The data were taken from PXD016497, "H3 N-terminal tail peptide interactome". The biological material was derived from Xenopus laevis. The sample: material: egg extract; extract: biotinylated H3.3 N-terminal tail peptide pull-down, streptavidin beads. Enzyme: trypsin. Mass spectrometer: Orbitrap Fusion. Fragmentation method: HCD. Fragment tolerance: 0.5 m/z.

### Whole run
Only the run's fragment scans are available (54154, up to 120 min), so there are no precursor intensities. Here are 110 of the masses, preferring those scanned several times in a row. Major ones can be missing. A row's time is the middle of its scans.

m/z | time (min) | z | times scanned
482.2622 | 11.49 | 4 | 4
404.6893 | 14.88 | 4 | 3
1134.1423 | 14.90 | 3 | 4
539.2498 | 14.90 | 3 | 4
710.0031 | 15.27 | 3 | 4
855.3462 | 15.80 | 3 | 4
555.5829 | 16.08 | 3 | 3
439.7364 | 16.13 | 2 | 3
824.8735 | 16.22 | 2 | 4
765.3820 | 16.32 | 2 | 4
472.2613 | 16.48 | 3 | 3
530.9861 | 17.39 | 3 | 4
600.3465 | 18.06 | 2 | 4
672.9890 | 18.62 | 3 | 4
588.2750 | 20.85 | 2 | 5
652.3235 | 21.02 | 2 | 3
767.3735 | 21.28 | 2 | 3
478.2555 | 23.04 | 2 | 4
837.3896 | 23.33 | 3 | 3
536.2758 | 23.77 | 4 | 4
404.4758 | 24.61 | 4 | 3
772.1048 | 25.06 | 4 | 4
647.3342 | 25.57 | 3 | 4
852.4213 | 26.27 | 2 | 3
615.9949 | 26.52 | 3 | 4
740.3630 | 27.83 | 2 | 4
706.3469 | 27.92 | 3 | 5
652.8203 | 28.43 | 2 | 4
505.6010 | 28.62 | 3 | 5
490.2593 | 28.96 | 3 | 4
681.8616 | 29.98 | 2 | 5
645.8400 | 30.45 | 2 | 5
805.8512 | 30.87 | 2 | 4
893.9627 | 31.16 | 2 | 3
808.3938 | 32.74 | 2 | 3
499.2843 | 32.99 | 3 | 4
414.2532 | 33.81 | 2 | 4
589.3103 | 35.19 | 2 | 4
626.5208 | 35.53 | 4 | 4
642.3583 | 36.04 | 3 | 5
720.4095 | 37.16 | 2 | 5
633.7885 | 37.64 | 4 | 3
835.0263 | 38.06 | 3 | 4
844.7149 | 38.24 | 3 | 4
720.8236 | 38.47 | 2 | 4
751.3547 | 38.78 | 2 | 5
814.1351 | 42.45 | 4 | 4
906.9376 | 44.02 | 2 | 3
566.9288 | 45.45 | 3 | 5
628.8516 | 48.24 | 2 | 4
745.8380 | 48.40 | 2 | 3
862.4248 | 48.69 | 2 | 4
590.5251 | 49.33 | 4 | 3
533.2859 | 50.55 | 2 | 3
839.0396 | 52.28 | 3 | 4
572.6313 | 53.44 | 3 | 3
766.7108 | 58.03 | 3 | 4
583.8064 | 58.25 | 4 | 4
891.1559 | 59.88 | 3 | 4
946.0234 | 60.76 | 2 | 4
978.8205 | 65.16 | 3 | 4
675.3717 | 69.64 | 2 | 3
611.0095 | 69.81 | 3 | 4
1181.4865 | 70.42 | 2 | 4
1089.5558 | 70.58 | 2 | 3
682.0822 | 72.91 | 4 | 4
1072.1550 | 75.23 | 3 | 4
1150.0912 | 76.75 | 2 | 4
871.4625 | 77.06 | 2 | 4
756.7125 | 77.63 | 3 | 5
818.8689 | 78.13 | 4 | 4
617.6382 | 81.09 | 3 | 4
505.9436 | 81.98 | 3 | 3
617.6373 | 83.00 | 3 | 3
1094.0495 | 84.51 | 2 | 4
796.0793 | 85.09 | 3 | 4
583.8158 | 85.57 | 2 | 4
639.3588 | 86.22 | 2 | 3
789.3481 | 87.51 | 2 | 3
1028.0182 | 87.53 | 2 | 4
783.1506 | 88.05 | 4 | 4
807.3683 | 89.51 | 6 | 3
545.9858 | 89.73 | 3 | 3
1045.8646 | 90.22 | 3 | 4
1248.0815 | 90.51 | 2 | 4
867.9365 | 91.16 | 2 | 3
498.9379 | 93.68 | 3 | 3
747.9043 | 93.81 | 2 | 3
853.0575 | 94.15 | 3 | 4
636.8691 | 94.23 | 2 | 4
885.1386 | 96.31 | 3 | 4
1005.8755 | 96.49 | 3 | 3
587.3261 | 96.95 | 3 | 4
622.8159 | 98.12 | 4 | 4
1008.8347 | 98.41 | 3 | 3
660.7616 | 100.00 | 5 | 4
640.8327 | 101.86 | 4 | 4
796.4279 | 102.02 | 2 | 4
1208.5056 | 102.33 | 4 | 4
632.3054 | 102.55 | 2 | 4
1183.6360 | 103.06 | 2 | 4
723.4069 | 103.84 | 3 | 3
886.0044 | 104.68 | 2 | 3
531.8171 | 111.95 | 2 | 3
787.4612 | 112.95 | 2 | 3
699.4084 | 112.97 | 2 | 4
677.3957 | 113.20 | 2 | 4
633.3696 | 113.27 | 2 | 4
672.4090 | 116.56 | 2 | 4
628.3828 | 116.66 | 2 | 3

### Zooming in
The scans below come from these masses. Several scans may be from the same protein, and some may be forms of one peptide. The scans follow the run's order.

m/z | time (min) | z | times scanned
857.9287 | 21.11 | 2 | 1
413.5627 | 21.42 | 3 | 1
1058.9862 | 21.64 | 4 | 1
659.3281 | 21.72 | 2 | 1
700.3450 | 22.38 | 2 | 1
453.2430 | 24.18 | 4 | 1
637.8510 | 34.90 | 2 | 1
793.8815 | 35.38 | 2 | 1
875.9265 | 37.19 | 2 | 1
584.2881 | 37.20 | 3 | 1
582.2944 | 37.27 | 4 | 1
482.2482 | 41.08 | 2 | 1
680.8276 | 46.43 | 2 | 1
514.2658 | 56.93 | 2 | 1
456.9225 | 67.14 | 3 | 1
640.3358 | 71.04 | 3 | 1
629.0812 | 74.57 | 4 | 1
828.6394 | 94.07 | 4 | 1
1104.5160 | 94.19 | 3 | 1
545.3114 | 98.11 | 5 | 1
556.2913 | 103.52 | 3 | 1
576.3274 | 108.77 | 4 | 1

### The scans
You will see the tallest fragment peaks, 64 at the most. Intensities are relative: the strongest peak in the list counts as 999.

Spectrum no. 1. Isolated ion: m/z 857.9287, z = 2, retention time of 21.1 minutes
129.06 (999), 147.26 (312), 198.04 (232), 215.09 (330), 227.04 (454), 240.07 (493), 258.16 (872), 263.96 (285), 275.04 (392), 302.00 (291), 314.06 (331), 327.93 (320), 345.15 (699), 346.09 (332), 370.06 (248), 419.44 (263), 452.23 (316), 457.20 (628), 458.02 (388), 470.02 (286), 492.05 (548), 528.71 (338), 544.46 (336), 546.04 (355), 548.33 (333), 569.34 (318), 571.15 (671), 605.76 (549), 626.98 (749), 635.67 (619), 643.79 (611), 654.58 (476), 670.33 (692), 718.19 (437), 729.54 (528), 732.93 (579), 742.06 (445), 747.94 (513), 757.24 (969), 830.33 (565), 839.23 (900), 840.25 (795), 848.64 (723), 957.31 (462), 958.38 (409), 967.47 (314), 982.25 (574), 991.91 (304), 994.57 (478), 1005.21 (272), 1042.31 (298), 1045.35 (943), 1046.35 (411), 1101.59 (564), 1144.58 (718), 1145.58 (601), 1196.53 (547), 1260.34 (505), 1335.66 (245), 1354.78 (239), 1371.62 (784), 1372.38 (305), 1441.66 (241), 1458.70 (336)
Assigned peaks:
147.26 → y1 +K
275.04 → y2 +Q
958.38 → y9
1045.35 → y10 +S
1144.58 → y11 +V
729.54 → y14²⁺ +SPE
258.16 → b2 +KE
345.15 → b3 +S
571.15 → b5 +PE
670.33 → b6 +V
757.24 → b7 +S
982.25 → b10 +GPA
1196.53 → b12 +LT
129.06 → y1-H2O
240.07 → b2-H2O
848.64 → p-H2O²⁺
1046.35 → y10+i
1145.58 → y11+i
Interpretation: KESPEVSGPALTDEQK (secure)

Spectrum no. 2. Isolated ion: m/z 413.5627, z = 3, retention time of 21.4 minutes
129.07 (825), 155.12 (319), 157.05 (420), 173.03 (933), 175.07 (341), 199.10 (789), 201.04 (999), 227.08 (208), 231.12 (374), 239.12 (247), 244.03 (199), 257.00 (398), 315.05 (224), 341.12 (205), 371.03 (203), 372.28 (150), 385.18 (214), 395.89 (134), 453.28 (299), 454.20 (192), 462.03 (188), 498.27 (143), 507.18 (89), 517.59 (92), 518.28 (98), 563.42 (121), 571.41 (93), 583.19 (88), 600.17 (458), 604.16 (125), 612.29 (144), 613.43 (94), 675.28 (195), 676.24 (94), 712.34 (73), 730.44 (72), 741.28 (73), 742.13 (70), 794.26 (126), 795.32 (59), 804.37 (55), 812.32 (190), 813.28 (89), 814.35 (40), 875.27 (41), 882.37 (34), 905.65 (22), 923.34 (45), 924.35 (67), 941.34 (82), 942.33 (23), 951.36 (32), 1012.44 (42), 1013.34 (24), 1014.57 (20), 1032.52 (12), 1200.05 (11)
Assigned peaks:
257.00 → y2 +HT
129.07 → y2²⁺
385.18 → y3 +K
612.29 → y5 +NI
812.32 → y7 +AE
941.34 → y8 +E
1012.44 → y9 +A
507.18 → y9²⁺
563.42 → y10²⁺ +L
227.08 → b2 +LL
239.12 → y2-H2O
923.34 → y8-H2O
924.35 → y8-NH3
199.10 → a2
371.03 → y6²⁺ or b7²⁺
498.27 → y4 or b5
813.28 → y7+i
942.33 → y8+i
1013.34 → y9+i
Interpretation: LLAEAENIKHT (secure)

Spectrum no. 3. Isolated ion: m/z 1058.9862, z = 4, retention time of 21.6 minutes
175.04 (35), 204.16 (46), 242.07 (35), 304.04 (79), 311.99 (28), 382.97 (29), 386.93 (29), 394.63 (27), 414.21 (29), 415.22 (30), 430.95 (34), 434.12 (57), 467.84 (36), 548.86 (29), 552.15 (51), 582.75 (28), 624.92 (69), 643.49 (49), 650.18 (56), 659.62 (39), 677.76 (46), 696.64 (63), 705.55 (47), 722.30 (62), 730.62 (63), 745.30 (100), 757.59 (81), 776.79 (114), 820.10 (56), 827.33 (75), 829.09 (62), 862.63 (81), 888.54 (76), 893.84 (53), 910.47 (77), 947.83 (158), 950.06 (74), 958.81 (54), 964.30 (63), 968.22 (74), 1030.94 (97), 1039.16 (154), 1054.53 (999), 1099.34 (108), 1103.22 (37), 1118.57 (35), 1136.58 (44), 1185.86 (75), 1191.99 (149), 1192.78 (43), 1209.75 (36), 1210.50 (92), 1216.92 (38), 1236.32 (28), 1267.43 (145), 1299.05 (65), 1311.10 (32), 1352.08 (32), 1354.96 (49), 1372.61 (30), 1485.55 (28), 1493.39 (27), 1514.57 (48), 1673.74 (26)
Assigned peaks: none
Interpretation: unassigned

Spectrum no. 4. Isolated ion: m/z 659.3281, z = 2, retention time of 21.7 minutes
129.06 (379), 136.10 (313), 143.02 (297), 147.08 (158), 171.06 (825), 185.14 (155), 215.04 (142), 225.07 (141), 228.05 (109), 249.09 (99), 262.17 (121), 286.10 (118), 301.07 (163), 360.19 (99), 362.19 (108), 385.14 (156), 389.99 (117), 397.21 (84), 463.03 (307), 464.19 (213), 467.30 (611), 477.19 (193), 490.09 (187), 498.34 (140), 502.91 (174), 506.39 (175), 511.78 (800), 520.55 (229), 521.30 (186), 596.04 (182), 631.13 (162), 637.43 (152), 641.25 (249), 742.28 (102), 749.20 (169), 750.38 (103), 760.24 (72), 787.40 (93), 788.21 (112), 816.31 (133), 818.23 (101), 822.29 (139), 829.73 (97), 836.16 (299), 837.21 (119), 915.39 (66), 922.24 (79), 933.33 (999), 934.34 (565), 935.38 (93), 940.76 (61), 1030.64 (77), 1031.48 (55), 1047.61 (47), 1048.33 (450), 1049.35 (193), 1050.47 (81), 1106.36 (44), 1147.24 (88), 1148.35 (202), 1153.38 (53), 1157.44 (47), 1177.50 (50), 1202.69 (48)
Assigned peaks:
147.08 → y1 +K
362.19 → y4 +SGA
490.09 → y5 +Q
749.20 → y7 +MQ
836.16 → y8 +S
933.33 → y9 +P
467.30 → y9²⁺
1048.33 → y10 +D
171.06 → b2 +VA
385.14 → b4 +VD
129.06 → y1-H2O
818.23 → y8-H2O
915.39 → y9-H2O
1153.38 → b12-H2O
143.02 → a2
750.38 → y7+i
837.21 → y8+i
934.34 → y9+i
1049.35 → y10+i
Interpretation: VAVDPSMQQSGAK (secure)

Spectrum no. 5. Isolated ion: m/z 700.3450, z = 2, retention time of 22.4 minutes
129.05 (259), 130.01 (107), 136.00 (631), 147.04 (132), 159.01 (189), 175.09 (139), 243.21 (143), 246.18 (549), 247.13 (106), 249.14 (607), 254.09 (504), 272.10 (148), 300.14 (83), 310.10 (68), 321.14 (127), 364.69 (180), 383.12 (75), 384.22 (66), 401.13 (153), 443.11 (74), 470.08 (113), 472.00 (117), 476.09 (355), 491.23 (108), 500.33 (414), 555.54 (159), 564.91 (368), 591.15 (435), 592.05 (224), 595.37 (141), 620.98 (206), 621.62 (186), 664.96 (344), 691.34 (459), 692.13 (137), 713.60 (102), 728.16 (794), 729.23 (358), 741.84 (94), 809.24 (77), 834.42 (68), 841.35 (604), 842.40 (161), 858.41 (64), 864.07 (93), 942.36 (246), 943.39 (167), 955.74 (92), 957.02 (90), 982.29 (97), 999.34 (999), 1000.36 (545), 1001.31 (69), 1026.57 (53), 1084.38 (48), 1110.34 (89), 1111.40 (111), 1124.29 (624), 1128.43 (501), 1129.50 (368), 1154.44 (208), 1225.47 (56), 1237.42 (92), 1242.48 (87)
Assigned peaks:
175.09 → y1 +R
246.18 → y2 +A
476.09 → y4 +TE
591.15 → y5 +D
728.16 → y6 +H
364.69 → y6²⁺
841.35 → y7 +L
942.36 → y8 +T
999.34 → y9 +G
500.33 → y9²⁺
1128.43 → y10 +E
564.91 → y10²⁺
664.96 → y12²⁺ +SL
159.01 → b2 +AS
272.10 → b3 +L
401.13 → b4 +E
809.24 → b8
1154.44 → b11 +DTE
1225.47 → b12 +A
982.29 → y9-NH3
491.23 → y9-H2O²⁺
1110.34 → y10-H2O
1111.40 → y10-NH3
254.09 → b3-H2O
383.12 → b4-H2O
691.34 → p-H2O²⁺
592.05 → y5+i
729.23 → y6+i
842.40 → y7+i
943.39 → y8+i
1000.36 → y9+i
1129.50 → y10+i
Interpretation: ASLEGTLHDTEAR (secure)

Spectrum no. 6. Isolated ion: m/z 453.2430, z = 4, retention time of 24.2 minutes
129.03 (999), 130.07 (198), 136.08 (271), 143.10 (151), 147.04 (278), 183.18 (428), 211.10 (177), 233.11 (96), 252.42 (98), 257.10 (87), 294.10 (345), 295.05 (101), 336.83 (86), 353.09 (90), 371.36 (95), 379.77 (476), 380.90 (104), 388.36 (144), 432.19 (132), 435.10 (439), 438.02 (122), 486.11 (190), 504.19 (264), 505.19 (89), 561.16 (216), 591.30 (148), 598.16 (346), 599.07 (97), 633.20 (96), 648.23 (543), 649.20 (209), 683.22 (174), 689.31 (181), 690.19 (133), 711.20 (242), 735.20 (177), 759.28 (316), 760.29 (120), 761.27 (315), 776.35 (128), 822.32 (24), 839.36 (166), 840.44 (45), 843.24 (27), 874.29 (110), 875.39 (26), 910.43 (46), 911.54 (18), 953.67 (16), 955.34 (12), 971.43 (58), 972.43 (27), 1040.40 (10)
Assigned peaks:
147.04 → y1 +K
432.19 → y3 +ER
561.16 → y4 +E
761.27 → y6 +AE
874.29 → y7 +I
438.02 → y7²⁺
971.43 → y8 +P
486.11 → y8²⁺
435.10 → b3 +RYD
598.16 → b4 +Y
711.20 → b5 +L
839.36 → b6 +K
822.32 → b6-NH3
683.22 → a5
129.03 → a1 or y1-H2O
136.08 → immonium Y
599.07 → b4+i
840.44 → b6+i
875.39 → y7+i
972.43 → y8+i
Interpretation: RYDYLKPIAEEERK (secure)

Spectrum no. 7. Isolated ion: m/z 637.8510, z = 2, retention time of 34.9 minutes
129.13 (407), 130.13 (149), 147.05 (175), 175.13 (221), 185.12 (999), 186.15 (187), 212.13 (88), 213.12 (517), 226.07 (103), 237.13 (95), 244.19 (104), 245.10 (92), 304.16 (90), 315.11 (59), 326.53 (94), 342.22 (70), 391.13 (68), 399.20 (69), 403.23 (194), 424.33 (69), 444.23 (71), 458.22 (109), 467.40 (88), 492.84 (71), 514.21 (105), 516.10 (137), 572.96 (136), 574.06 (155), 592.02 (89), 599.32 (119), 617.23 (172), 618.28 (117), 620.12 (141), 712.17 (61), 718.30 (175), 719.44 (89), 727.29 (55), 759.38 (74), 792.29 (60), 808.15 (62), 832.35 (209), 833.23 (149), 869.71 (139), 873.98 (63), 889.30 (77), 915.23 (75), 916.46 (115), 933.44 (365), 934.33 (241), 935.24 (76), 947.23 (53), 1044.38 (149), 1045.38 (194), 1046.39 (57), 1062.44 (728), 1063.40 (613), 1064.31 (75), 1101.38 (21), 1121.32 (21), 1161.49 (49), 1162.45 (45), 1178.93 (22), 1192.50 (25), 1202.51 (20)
Assigned peaks:
175.13 → y1 +R
304.16 → y2 +E
403.23 → y3 +V
516.10 → y4 +L
617.23 → y5 +T
718.30 → y6 +T
832.35 → y7 +N
933.44 → y8 +T
467.40 → y8²⁺
1062.44 → y9 +E
1161.49 → y10 +V
213.12 → b2 +LV
342.22 → b3 +E
759.38 → b7
599.32 → y5-H2O
916.46 → y8-NH3
458.22 → y8-H2O²⁺
1044.38 → y9-H2O
1045.38 → y9-NH3
185.12 → a2
719.44 → y6+i
934.33 → y8+i
1046.39 → y9-NH3+i
1063.40 → y9+i
1162.45 → y10+i
Interpretation: LVETNTTLVER (secure)

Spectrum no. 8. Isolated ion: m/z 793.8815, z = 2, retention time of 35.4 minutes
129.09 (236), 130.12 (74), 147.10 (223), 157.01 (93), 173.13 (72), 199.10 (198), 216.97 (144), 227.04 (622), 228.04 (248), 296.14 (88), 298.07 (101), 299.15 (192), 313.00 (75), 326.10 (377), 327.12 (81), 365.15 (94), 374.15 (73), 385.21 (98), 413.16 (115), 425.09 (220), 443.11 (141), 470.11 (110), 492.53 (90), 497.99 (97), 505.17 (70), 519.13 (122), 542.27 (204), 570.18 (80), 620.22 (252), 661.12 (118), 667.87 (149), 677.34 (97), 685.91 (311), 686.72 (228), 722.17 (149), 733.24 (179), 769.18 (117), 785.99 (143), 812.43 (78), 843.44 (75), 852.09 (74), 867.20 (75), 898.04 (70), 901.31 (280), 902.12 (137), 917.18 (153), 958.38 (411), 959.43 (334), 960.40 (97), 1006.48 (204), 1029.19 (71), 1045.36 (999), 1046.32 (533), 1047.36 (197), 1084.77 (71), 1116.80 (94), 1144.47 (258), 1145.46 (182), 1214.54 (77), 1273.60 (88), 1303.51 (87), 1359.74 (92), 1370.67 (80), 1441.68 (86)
Relative to scan 1, the neutral mass is about 128.09 Da lighter. The peaks in common include scan 1's y1, y9, y10 and y11. Shifted by that mass: that scan's b3 to 216.97 (b2 here), b5 to 443.11 (b4 here), b6 to 542.27 (b5 here).
Assigned peaks:
147.10 → y1 +K
519.13 → y4 +DEQ
620.22 → y5 +T
733.24 → y6 +L
901.31 → y8 +PA
958.38 → y9 +G
1045.36 → y10 +S
1144.47 → y11 +V
1273.60 → y12 +E
1370.67 → y13 +P
685.91 → y13²⁺
216.97 → b2 +ES
443.11 → b4 +PE
542.27 → b5 +V
129.09 → y1-H2O
199.10 → b2-H2O
296.14 → b3-H2O
425.09 → b4-H2O
902.12 → y8+i
1046.32 → y10+i
1145.46 → y11+i
Interpretation: ESPEVSGPALTDEQK (secure)

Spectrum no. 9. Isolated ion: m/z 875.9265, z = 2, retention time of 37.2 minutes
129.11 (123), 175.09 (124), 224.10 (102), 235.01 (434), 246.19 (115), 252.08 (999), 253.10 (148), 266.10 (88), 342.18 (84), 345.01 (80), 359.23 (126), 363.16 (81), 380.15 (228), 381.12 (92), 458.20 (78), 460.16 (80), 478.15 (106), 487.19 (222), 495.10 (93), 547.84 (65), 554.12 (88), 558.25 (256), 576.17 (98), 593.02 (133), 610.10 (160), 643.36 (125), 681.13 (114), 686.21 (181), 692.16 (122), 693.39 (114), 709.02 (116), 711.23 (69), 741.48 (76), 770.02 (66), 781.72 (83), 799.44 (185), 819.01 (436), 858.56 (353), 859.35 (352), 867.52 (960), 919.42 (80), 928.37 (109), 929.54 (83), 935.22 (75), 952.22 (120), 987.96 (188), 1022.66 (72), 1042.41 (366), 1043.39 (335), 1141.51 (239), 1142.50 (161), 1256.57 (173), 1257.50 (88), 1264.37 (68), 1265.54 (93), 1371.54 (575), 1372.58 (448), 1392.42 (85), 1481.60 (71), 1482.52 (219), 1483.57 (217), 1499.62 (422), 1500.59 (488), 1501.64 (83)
Assigned peaks:
175.09 → y1 +R
246.19 → y2 +A
359.23 → y3 +I
487.19 → y4 +Q
558.25 → y5 +A
799.44 → y7 +LQ
928.37 → y8 +E
1042.41 → y9 +N
1141.51 → y10 +V
1256.57 → y11 +D
1371.54 → y12 +D
1499.62 → y13 +Q
819.01 → y14²⁺ +H
252.08 → b2 +NH
380.15 → b3 +Q
495.10 → b4 +D
610.10 → b5 +D
952.22 → b8 +VNE
1264.37 → b11 +LQA
1392.42 → b12 +Q
342.18 → y3-NH3
1481.60 → y13-H2O
1482.52 → y13-NH3
741.48 → y13-H2O²⁺
235.01 → b2-NH3
363.16 → b3-NH3
478.15 → b4-NH3
593.02 → b5-NH3
692.16 → b6-NH3
935.22 → b8-NH3
224.10 → a2
681.13 → a6
686.21 → y6 or y12²⁺
929.54 → y8+i
1142.50 → y10+i
1257.50 → y11+i
1372.58 → y12+i
1483.57 → y13-NH3+i
1500.59 → y13+i
Interpretation: NHQDDVNELQAQIAR (secure)

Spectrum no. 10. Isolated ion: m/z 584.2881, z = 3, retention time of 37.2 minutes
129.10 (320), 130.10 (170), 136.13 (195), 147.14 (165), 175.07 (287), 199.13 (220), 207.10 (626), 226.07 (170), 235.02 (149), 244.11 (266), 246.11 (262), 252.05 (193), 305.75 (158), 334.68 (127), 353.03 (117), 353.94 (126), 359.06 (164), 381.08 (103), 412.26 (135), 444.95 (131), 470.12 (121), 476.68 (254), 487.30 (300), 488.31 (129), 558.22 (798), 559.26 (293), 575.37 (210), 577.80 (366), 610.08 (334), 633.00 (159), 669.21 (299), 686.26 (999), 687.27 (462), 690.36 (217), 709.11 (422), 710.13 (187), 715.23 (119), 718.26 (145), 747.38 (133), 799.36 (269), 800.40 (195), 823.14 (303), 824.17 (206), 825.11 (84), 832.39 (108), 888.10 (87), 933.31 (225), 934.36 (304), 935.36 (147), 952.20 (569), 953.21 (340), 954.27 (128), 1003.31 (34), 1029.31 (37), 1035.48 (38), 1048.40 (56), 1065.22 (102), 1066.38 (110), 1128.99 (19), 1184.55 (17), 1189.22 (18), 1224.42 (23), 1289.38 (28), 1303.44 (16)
Same neutral mass as scan 9, at another charge and at about the same time. The peaks in common include scan 9's b5, b8, y1, y2, y3, y4, y5 and y7.
Assigned peaks:
175.07 → y1 +R
246.11 → y2 +A
359.06 → y3 +I
487.30 → y4 +Q
244.11 → y4²⁺
558.22 → y5 +A
686.26 → y6 +Q
799.36 → y7 +L
252.05 → b2 +NH
610.08 → b5 +QDD
305.75 → b5²⁺
709.11 → b6 +V
823.14 → b7 +N
412.26 → b7²⁺
952.20 → b8 +E
476.68 → b8²⁺
1065.22 → b9 +L
633.00 → b11²⁺ +QA
470.12 → y4-NH3
669.21 → y6-NH3
235.02 → b2-NH3
1048.40 → b9-NH3
488.31 → y4+i
559.26 → y5+i
687.27 → y6+i
710.13 → b6+i
824.17 → b7+i
953.21 → b8+i
Interpretation: NHQDDVNELQAQIAR (secure)

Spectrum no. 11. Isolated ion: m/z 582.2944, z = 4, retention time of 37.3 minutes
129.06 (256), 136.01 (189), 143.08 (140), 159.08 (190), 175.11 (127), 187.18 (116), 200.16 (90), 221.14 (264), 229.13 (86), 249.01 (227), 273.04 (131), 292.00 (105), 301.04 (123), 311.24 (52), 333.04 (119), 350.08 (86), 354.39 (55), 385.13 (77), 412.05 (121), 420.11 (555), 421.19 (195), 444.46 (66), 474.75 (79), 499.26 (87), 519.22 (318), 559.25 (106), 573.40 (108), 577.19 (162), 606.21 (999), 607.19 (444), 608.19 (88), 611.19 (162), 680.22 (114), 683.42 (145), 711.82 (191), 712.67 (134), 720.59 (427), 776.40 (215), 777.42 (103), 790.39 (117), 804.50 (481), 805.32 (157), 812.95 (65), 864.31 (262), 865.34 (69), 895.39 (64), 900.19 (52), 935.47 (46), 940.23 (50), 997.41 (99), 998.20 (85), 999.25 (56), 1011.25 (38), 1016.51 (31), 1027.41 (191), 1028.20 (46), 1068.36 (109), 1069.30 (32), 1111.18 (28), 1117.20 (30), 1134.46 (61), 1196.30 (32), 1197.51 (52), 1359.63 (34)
Assigned peaks:
175.11 → y1 +R
333.04 → y3 +SA
420.11 → y4 +S
519.22 → y5 +V
606.21 → y6 +S
776.40 → y8 +GI
249.01 → b2 +TF
412.05 → b3 +Y
611.19 → b5 +KA
573.40 → b11²⁺
683.42 → b13²⁺ +YG
711.82 → b14²⁺ +G
804.50 → b16²⁺ +QG
997.41 → b20²⁺
895.39 → b18-H2O²⁺
136.01 → immonium Y
421.19 → y4+i
607.19 → y6+i
777.42 → y8+i
Interpretation: TFYKAPSVHGGYGGQGISVSSAR (secure)

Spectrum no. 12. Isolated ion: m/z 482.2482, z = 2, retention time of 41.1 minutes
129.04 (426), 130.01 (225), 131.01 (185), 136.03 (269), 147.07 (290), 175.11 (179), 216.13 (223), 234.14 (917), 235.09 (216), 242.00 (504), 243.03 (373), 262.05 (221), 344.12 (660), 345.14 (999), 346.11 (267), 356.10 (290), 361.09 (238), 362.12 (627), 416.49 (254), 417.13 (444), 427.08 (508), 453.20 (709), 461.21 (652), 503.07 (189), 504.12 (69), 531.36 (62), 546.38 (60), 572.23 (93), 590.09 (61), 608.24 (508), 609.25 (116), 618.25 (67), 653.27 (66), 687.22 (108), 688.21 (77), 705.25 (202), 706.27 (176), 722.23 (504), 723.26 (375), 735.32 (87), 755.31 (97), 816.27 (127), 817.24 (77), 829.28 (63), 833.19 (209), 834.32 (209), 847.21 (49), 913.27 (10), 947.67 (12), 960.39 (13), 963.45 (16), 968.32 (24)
Assigned peaks:
147.07 → y1 +K
234.14 → y2 +S
362.12 → y3 +Q
461.21 → y4 +V
608.24 → y5 +F
722.23 → y6 +N
242.00 → b2 +[Acetyl]-AQ
356.10 → b3 +N
503.07 → b4 +F
129.04 → y1-H2O
216.13 → y2-H2O
344.12 → y3-H2O
345.14 → y3-NH3
705.25 → y6-NH3
504.12 → b4+i
609.25 → y5+i
Interpretation: [Acetyl]-AQNFVQSK (secure)

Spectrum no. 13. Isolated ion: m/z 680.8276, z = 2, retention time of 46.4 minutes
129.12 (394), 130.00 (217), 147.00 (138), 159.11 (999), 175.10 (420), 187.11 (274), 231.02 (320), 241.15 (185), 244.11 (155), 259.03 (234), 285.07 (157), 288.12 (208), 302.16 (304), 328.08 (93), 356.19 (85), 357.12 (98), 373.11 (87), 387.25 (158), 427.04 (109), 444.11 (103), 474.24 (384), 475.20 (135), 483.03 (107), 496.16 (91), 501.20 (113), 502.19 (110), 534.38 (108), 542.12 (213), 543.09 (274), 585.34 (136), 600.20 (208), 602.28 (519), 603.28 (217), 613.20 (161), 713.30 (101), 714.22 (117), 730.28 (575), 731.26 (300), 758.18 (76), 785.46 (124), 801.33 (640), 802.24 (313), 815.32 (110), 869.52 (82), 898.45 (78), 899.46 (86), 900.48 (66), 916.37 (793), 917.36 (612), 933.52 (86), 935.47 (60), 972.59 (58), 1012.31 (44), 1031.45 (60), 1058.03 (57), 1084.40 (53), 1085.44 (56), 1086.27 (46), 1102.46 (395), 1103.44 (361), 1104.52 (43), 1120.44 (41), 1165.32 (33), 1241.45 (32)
Assigned peaks:
175.10 → y1 +R
288.12 → y2 +I
387.25 → y3 +V
474.24 → y4 +S
602.28 → y5 +Q
302.16 → y5²⁺
730.28 → y6 +Q
801.33 → y7 +A
916.37 → y8 +D
1102.46 → y9 +W
259.03 → b2 +EE
585.34 → y5-NH3
713.30 → y6-NH3
898.45 → y8-H2O
899.46 → y8-NH3
1084.40 → y9-H2O
1085.44 → y9-NH3
241.15 → b2-H2O
427.04 → b3-H2O
542.12 → b4-H2O
613.20 → b5-H2O
231.02 → a2
159.11 → immonium W
475.20 → y4+i
603.28 → y5+i
731.26 → y6+i
802.24 → y7+i
1086.27 → y9-NH3+i
Interpretation: EEWDAQQSVIR (secure)

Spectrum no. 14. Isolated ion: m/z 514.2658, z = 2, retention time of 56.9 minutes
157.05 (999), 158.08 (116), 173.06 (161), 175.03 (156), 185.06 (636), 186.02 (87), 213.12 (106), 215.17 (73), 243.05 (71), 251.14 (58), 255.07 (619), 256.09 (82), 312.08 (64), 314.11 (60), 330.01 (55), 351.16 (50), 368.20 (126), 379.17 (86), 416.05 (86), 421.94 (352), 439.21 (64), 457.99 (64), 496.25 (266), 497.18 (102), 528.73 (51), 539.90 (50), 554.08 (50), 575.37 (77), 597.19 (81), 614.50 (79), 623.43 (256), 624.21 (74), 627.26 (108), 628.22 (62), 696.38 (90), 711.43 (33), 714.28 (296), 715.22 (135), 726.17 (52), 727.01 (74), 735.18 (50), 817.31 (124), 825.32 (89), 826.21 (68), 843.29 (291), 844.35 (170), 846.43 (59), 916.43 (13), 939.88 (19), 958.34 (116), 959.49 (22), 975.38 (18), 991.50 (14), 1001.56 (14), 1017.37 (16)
Assigned peaks:
255.07 → y2 +HV
368.20 → y3 +L
439.21 → y4 +A
496.25 → y5 +G
627.26 → y6 +M
714.28 → y7 +S
843.29 → y8 +E
421.94 → y8²⁺
185.06 → b2 +AL
314.11 → b3 +E
351.16 → y3-NH3
696.38 → y7-H2O
825.32 → y8-H2O
157.05 → a2
497.18 → y5+i
715.22 → y7+i
844.35 → y8+i
Interpretation: ALESMGALHV (secure)

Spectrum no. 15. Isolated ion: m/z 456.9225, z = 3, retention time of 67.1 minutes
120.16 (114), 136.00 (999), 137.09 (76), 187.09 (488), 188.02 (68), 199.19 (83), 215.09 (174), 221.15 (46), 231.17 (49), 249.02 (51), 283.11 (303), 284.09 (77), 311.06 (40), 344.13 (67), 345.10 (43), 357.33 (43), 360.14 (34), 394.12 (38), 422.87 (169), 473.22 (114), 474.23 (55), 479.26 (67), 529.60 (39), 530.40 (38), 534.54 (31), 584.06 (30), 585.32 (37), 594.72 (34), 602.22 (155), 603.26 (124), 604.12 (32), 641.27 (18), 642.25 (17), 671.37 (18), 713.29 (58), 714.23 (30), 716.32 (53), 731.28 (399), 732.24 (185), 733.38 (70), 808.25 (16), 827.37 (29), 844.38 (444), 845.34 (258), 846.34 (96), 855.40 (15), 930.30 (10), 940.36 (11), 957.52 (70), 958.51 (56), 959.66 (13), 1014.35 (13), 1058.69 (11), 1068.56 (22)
Assigned peaks:
360.14 → y3 +RGK
473.22 → y4 +L
602.22 → y5 +E
731.28 → y6 +E
844.38 → y7 +I
422.87 → y7²⁺
957.52 → y8 +I
479.26 → y8²⁺
311.06 → b2 +YF
187.09 → y2-NH3
713.29 → y6-H2O
827.37 → y7-NH3
394.12 → b3-H2O
283.11 → a2
120.16 → immonium F
136.00 → immonium Y
714.23 → y6-H2O+i
732.24 → y6+i
845.34 → y7+i
Interpretation: YFTIIEELRGK (secure)

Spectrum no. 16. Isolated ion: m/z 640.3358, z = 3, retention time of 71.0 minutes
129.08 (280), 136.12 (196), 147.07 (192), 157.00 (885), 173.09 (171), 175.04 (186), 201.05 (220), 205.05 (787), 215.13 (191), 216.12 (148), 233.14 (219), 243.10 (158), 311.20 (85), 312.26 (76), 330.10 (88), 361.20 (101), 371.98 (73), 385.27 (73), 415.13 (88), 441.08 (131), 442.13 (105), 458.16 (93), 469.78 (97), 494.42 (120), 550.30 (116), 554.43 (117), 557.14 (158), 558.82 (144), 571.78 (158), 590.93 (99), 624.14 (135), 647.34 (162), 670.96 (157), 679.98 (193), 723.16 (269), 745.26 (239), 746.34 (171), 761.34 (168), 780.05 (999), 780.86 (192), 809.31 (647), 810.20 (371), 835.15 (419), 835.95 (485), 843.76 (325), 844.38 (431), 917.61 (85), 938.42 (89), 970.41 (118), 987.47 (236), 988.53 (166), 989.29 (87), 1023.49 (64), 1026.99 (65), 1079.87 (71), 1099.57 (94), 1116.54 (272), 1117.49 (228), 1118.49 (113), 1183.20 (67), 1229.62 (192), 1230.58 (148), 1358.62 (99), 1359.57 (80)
Assigned peaks:
147.07 → y1 +K
745.26 → y6
987.47 → y8 +LE
494.42 → y8²⁺
1116.54 → y9 +E
558.82 → y9²⁺
1229.62 → y10 +I
1358.62 → y11 +E
679.98 → y11²⁺
780.05 → y13²⁺ +SL
844.38 → y14²⁺ +Q
233.14 → b2 +TM
361.20 → b3 +Q
129.08 → y1-H2O
670.96 → y11-H2O²⁺
205.05 → a2
330.10 → y8³⁺ or y5²⁺
988.53 → y8+i
1117.49 → y9+i
1230.58 → y10+i
1359.57 → y11+i
Interpretation: TMQSLEIELESLRNQK (secure)

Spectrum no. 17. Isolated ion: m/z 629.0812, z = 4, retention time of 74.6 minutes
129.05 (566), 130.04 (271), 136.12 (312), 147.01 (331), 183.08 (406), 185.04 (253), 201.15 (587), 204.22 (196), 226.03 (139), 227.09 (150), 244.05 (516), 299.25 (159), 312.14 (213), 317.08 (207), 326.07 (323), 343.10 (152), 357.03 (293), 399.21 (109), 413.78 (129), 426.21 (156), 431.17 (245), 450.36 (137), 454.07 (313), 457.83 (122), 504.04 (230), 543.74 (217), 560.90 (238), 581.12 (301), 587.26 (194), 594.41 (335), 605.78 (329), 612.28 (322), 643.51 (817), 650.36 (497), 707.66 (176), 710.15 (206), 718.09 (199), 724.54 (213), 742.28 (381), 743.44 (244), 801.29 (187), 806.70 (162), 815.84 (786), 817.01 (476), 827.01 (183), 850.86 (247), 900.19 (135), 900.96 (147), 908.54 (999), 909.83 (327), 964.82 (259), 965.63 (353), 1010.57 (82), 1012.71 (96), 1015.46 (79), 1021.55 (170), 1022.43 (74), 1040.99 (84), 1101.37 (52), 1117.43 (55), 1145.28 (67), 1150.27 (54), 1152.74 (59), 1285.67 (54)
Assigned peaks:
147.01 → y1 +K
204.22 → y2 +G
317.08 → y3 +L
431.17 → y4 +N
643.51 → y6 +LV
742.28 → y7 +V
650.36 → y11²⁺
707.66 → y12²⁺ +D
815.84 → y14²⁺ +TD
587.26 → y15³⁺ +Q
908.54 → y16²⁺ +G
964.82 → y17²⁺ +L
1021.55 → y18²⁺ +L
129.05 → y1-H2O
299.25 → y3-H2O
1012.71 → y18-H2O²⁺
326.07 → b3-H2O
454.07 → b4-H2O
201.15 → a2
136.12 → immonium Y
Interpretation: EVDQLLGQTDDTRYHVLVNLGK (secure)

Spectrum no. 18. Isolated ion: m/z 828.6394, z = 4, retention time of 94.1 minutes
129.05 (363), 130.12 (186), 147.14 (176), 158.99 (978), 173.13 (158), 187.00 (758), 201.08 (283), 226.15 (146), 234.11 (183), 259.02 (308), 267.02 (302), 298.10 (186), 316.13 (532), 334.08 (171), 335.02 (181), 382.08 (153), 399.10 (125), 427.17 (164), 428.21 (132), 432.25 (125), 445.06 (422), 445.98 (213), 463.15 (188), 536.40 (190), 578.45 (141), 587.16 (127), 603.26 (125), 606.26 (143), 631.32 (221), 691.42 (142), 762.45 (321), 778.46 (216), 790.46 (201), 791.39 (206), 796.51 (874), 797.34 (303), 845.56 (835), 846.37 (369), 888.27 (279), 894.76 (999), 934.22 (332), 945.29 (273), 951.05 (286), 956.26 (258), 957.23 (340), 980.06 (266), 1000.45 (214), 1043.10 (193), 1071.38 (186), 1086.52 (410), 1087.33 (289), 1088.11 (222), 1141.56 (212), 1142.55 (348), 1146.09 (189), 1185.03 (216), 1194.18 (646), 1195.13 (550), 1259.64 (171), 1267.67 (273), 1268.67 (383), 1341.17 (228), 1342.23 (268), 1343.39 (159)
Assigned peaks:
147.14 → y1 +K
234.11 → y2 +S
335.02 → y3 +T
463.15 → y4 +Q
934.22 → y8
1071.38 → y9 +H
536.40 → y9²⁺
1043.10 → y18²⁺
1086.52 → y19²⁺ +S
1194.18 → y21²⁺ +SQ
796.51 → y21³⁺
1267.67 → y22²⁺ +F
845.56 → y22³⁺
1341.17 → y23²⁺ +F
894.76 → y23³⁺
187.00 → b2 +DA
316.13 → b3 +E
445.06 → b4 +E
631.32 → b5 +W
129.05 → y1-H2O
1141.56 → y20-H2O²⁺
1185.03 → y21-H2O²⁺
298.10 → b3-H2O
427.17 → b4-H2O
158.99 → immonium W
Interpretation: DAEEWFFSQSEELNKEVATHTEQIQTSK (secure)

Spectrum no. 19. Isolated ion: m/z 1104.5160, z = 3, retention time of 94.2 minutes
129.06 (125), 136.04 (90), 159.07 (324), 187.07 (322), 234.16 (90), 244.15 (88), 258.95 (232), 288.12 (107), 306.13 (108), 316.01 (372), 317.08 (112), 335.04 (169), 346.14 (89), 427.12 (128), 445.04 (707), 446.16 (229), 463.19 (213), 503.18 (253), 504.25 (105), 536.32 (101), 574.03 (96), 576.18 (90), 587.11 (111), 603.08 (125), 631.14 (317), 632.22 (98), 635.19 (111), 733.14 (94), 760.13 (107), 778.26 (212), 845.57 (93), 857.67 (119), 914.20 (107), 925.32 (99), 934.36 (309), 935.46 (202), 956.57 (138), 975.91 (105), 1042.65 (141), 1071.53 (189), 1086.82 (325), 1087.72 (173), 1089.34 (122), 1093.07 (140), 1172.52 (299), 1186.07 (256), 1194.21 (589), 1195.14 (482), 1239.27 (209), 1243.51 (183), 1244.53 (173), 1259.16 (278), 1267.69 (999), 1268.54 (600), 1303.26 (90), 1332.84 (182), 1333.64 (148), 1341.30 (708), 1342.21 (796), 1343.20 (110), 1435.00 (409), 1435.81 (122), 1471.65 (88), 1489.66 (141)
The same neutral mass as scan 18, at another charge and at about the same time. The peaks in common include scan 18's y8, y9, y9²⁺, y19²⁺, y21²⁺, y22²⁺, y22³⁺ and y23²⁺.
Assigned peaks:
234.16 → y2 +SK
335.04 → y3 +T
463.19 → y4 +Q
576.18 → y5 +I
934.36 → y8 +TEQ
1071.53 → y9 +H
536.32 → y9²⁺
1172.52 → y10 +T
1243.51 → y11 +A
1471.65 → y13 +EV
857.67 → y15²⁺ +NK
914.20 → y16²⁺ +L
1086.82 → y19²⁺ +SEE
1194.21 → y21²⁺ +SQ
1267.69 → y22²⁺ +F
845.57 → y22³⁺
1341.30 → y23²⁺ +F
956.57 → y24³⁺ +W
187.07 → b2 +DA
316.01 → b3 +E
445.04 → b4 +E
631.14 → b5 +W
778.26 → b6 +F
925.32 → b7 +F
129.06 → y1-H2O
427.12 → b4-H2O
760.13 → b6-H2O
288.12 → a3
1489.66 → y25-H2O²⁺ or b25²⁺
159.07 → immonium W
632.22 → b5+i
935.46 → y8+i
1244.53 → y11+i
Interpretation: DAEEWFFSQSEELNKEVATHTEQIQTSK (secure)

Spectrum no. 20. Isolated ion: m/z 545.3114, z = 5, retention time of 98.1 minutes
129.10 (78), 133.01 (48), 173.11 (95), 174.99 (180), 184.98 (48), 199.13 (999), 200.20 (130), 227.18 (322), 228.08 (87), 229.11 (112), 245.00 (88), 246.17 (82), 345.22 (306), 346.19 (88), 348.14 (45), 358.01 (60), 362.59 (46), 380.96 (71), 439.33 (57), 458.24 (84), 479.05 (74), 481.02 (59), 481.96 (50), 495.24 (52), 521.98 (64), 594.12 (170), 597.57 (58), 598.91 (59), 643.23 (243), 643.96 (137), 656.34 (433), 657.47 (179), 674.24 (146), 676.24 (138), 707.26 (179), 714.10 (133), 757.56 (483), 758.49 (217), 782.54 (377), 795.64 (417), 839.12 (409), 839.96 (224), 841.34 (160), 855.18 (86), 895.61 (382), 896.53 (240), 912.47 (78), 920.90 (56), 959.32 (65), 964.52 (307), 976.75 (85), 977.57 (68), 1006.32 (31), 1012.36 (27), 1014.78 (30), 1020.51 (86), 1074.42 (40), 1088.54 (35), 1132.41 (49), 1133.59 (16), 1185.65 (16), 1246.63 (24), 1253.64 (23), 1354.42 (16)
Assigned peaks:
174.99 → y1 +R
345.22 → y3 +VA
173.11 → y3²⁺
458.24 → y4 +L
674.24 → y6 +ES
598.91 → y11²⁺
656.34 → y12²⁺ +D
714.10 → y13²⁺ +D
782.54 → y14²⁺ +H
521.98 → y14³⁺
839.12 → y15²⁺ +L
895.61 → y16²⁺ +L
597.57 → y16³⁺
964.52 → y17²⁺ +H
643.23 → y17³⁺
676.24 → y18³⁺ +V
757.56 → y20³⁺ +DE
227.18 → b2 +LI
229.11 → y2-NH3
199.13 → a2
Interpretation: LIILDEVHLLHDDRGPVLESLVAR (secure)

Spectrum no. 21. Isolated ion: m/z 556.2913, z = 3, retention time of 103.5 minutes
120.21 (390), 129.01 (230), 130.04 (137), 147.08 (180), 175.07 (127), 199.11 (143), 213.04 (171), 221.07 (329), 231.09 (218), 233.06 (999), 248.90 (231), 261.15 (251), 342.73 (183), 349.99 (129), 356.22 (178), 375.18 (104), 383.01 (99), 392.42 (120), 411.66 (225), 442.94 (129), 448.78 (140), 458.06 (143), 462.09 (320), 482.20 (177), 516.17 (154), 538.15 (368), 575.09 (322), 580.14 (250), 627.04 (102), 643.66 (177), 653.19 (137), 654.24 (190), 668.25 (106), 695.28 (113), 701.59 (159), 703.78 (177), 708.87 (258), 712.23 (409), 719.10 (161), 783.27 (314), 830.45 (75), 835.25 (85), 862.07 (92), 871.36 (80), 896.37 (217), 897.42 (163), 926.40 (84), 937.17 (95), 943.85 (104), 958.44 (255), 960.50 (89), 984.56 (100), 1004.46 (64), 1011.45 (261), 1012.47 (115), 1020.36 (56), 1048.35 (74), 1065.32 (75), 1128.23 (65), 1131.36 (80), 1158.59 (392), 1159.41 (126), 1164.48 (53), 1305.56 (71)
Assigned peaks:
175.07 → y1 +R
375.18 → y3 +AE
462.09 → y4 +S
575.09 → y5 +I
712.23 → y6 +H
783.27 → y7 +A
392.42 → y7²⁺
896.37 → y8 +L
448.78 → y8²⁺
1011.45 → y9 +D
1158.59 → y10 +F
580.14 → y10²⁺
1305.56 → y11 +F
653.19 → y11²⁺
703.78 → y12²⁺ +T
261.15 → b2 +FL
442.94 → b7²⁺
233.06 → a2
1012.47 → y9+i
1159.41 → y10+i
Interpretation: FLTFFDLAHISAER (secure)

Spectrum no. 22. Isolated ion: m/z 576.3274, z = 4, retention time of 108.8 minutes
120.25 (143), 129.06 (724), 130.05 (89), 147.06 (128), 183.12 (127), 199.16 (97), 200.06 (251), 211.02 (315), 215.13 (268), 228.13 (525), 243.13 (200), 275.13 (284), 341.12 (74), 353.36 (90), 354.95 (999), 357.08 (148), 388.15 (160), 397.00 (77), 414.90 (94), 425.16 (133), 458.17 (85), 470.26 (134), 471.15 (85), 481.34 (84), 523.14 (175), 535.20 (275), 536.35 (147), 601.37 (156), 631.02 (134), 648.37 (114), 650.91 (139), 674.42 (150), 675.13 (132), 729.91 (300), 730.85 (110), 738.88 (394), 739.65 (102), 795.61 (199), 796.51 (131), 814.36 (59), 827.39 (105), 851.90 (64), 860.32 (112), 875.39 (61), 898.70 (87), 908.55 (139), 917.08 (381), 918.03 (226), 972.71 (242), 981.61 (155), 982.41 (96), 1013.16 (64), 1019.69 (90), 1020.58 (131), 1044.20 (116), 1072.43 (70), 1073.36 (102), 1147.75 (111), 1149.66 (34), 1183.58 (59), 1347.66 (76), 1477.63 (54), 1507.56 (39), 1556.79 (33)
Assigned peaks:
147.06 → y1 +K
275.13 → y2 +K
388.15 → y3 +L
535.20 → y4 +F
648.37 → y5 +I
1019.69 → y8 +EEL
1147.75 → y9 +K
631.02 → y10²⁺ +L
1347.66 → y11 +S
674.42 → y11²⁺
738.88 → y12²⁺ +E
795.61 → y13²⁺ +I
860.32 → y14²⁺ +E
917.08 → y15²⁺ +N
981.61 → y16²⁺ +E
228.13 → b2 +LN
341.12 → b3 +L
470.26 → b4 +E
129.06 → y1-H2O
729.91 → y12-H2O²⁺
211.02 → b2-NH3
875.39 → b15-H2O²⁺
200.06 → a2
Interpretation: LNLENEIESLKEELIFLKK (secure)

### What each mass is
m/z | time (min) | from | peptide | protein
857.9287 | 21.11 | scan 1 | KESPEVSGPALTDEQK | arl6ip4
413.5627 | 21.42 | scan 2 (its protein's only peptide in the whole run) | LLAEAENIKHT | pet100.L (rests on one peptide)
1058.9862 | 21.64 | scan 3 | unknown | -
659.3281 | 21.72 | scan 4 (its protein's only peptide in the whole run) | VAVDPSMQQSGAK | ints12 (rests on one peptide)
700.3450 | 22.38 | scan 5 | ASLEGTLHDTEAR | krt18-b (or a close relative)
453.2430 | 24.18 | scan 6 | RYDYLKPIAEEERK | ATP synthase F(0) complex subunit e, mitochondrial (A0A974DU63)
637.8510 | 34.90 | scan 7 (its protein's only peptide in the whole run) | LVETNTTLVER | mtus1 (rests on one peptide)
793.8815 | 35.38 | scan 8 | ESPEVSGPALTDEQK | arl6ip4
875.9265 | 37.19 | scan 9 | NHQDDVNELQAQIAR | krt18-b (or a close relative)
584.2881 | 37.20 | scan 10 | NHQDDVNELQAQIAR | krt18-b (or a close relative)
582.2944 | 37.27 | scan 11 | TFYKAPSVHGGYGGQGISVSSAR | Keratin, type I cytoskeletal 19 (A0A974BS38) (or a close relative)
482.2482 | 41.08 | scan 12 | [Acetyl]-AQNFVQSK | Glutaredoxin-1 (A0A974E3Z5)
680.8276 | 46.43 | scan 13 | EEWDAQQSVIR | arl6ip4
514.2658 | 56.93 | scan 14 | ALESMGALHV | Glutaredoxin-1 (A0A974E3Z5)
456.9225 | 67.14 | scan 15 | YFTIIEELRGK | Keratin, type I cytoskeletal 19 (A0A974BS38) (or a close relative)
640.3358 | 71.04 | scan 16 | TMQSLEIELESLRNQK | krt18-b (or a close relative)
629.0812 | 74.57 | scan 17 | EVDQLLGQTDDTRYHVLVNLGK | snrnp200.S
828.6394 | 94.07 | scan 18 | DAEEWFFSQSEELNKEVATHTEQIQTSK | Keratin, type I cytoskeletal 19 (A0A974BS38) (or a close relative)
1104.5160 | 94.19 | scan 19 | DAEEWFFSQSEELNKEVATHTEQIQTSK | Keratin, type I cytoskeletal 19 (A0A974BS38) (or a close relative)
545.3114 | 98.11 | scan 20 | LIILDEVHLLHDDRGPVLESLVAR | snrnp200.S
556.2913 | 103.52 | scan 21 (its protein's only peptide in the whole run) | FLTFFDLAHISAER | gse1.L (rests on one peptide)
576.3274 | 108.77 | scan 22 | LNLENEIESLKEELIFLKK | krt18-b (or a close relative)

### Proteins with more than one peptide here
- Scans 1, 8 and 13: 3 peptides of ADP-ribosylation factor-like protein 6-interacting protein 4 (arl6ip4, Q3KPW4). These scans cover residues 157-172 and 184-194 of its 245 residues.
- Scans 5, 9, 10, 16 and 22: 4 peptides of Keratin, type I cytoskeletal 18-B (krt18-b, Q7SY65). These scans cover residues 199-232 and 304-332 of its 432 residues. 2 of the peptides could also come from a close relative.
- Scans 11, 15, 18 and 19: 3 peptides of Keratin, type I cytoskeletal 19 (XELAEV_18045881mg, A0A974BS38). These scans cover residues 27-49, 174-184 and 310-337 of its 434 residues.
- Scans 12 and 14: 2 peptides of Glutaredoxin-1 (XELAEV_18008060mg, A0A974E3Z5). These scans cover residues 2-9 and 126-135 of its 135 residues.
- Scans 17 and 20: 2 peptides of U5 small nuclear ribonucleoprotein 200 kDa helicase (snrnp200.S, A0A1L8GS40). These scans cover residues 156-177 and 610-633 of its 2135 residues.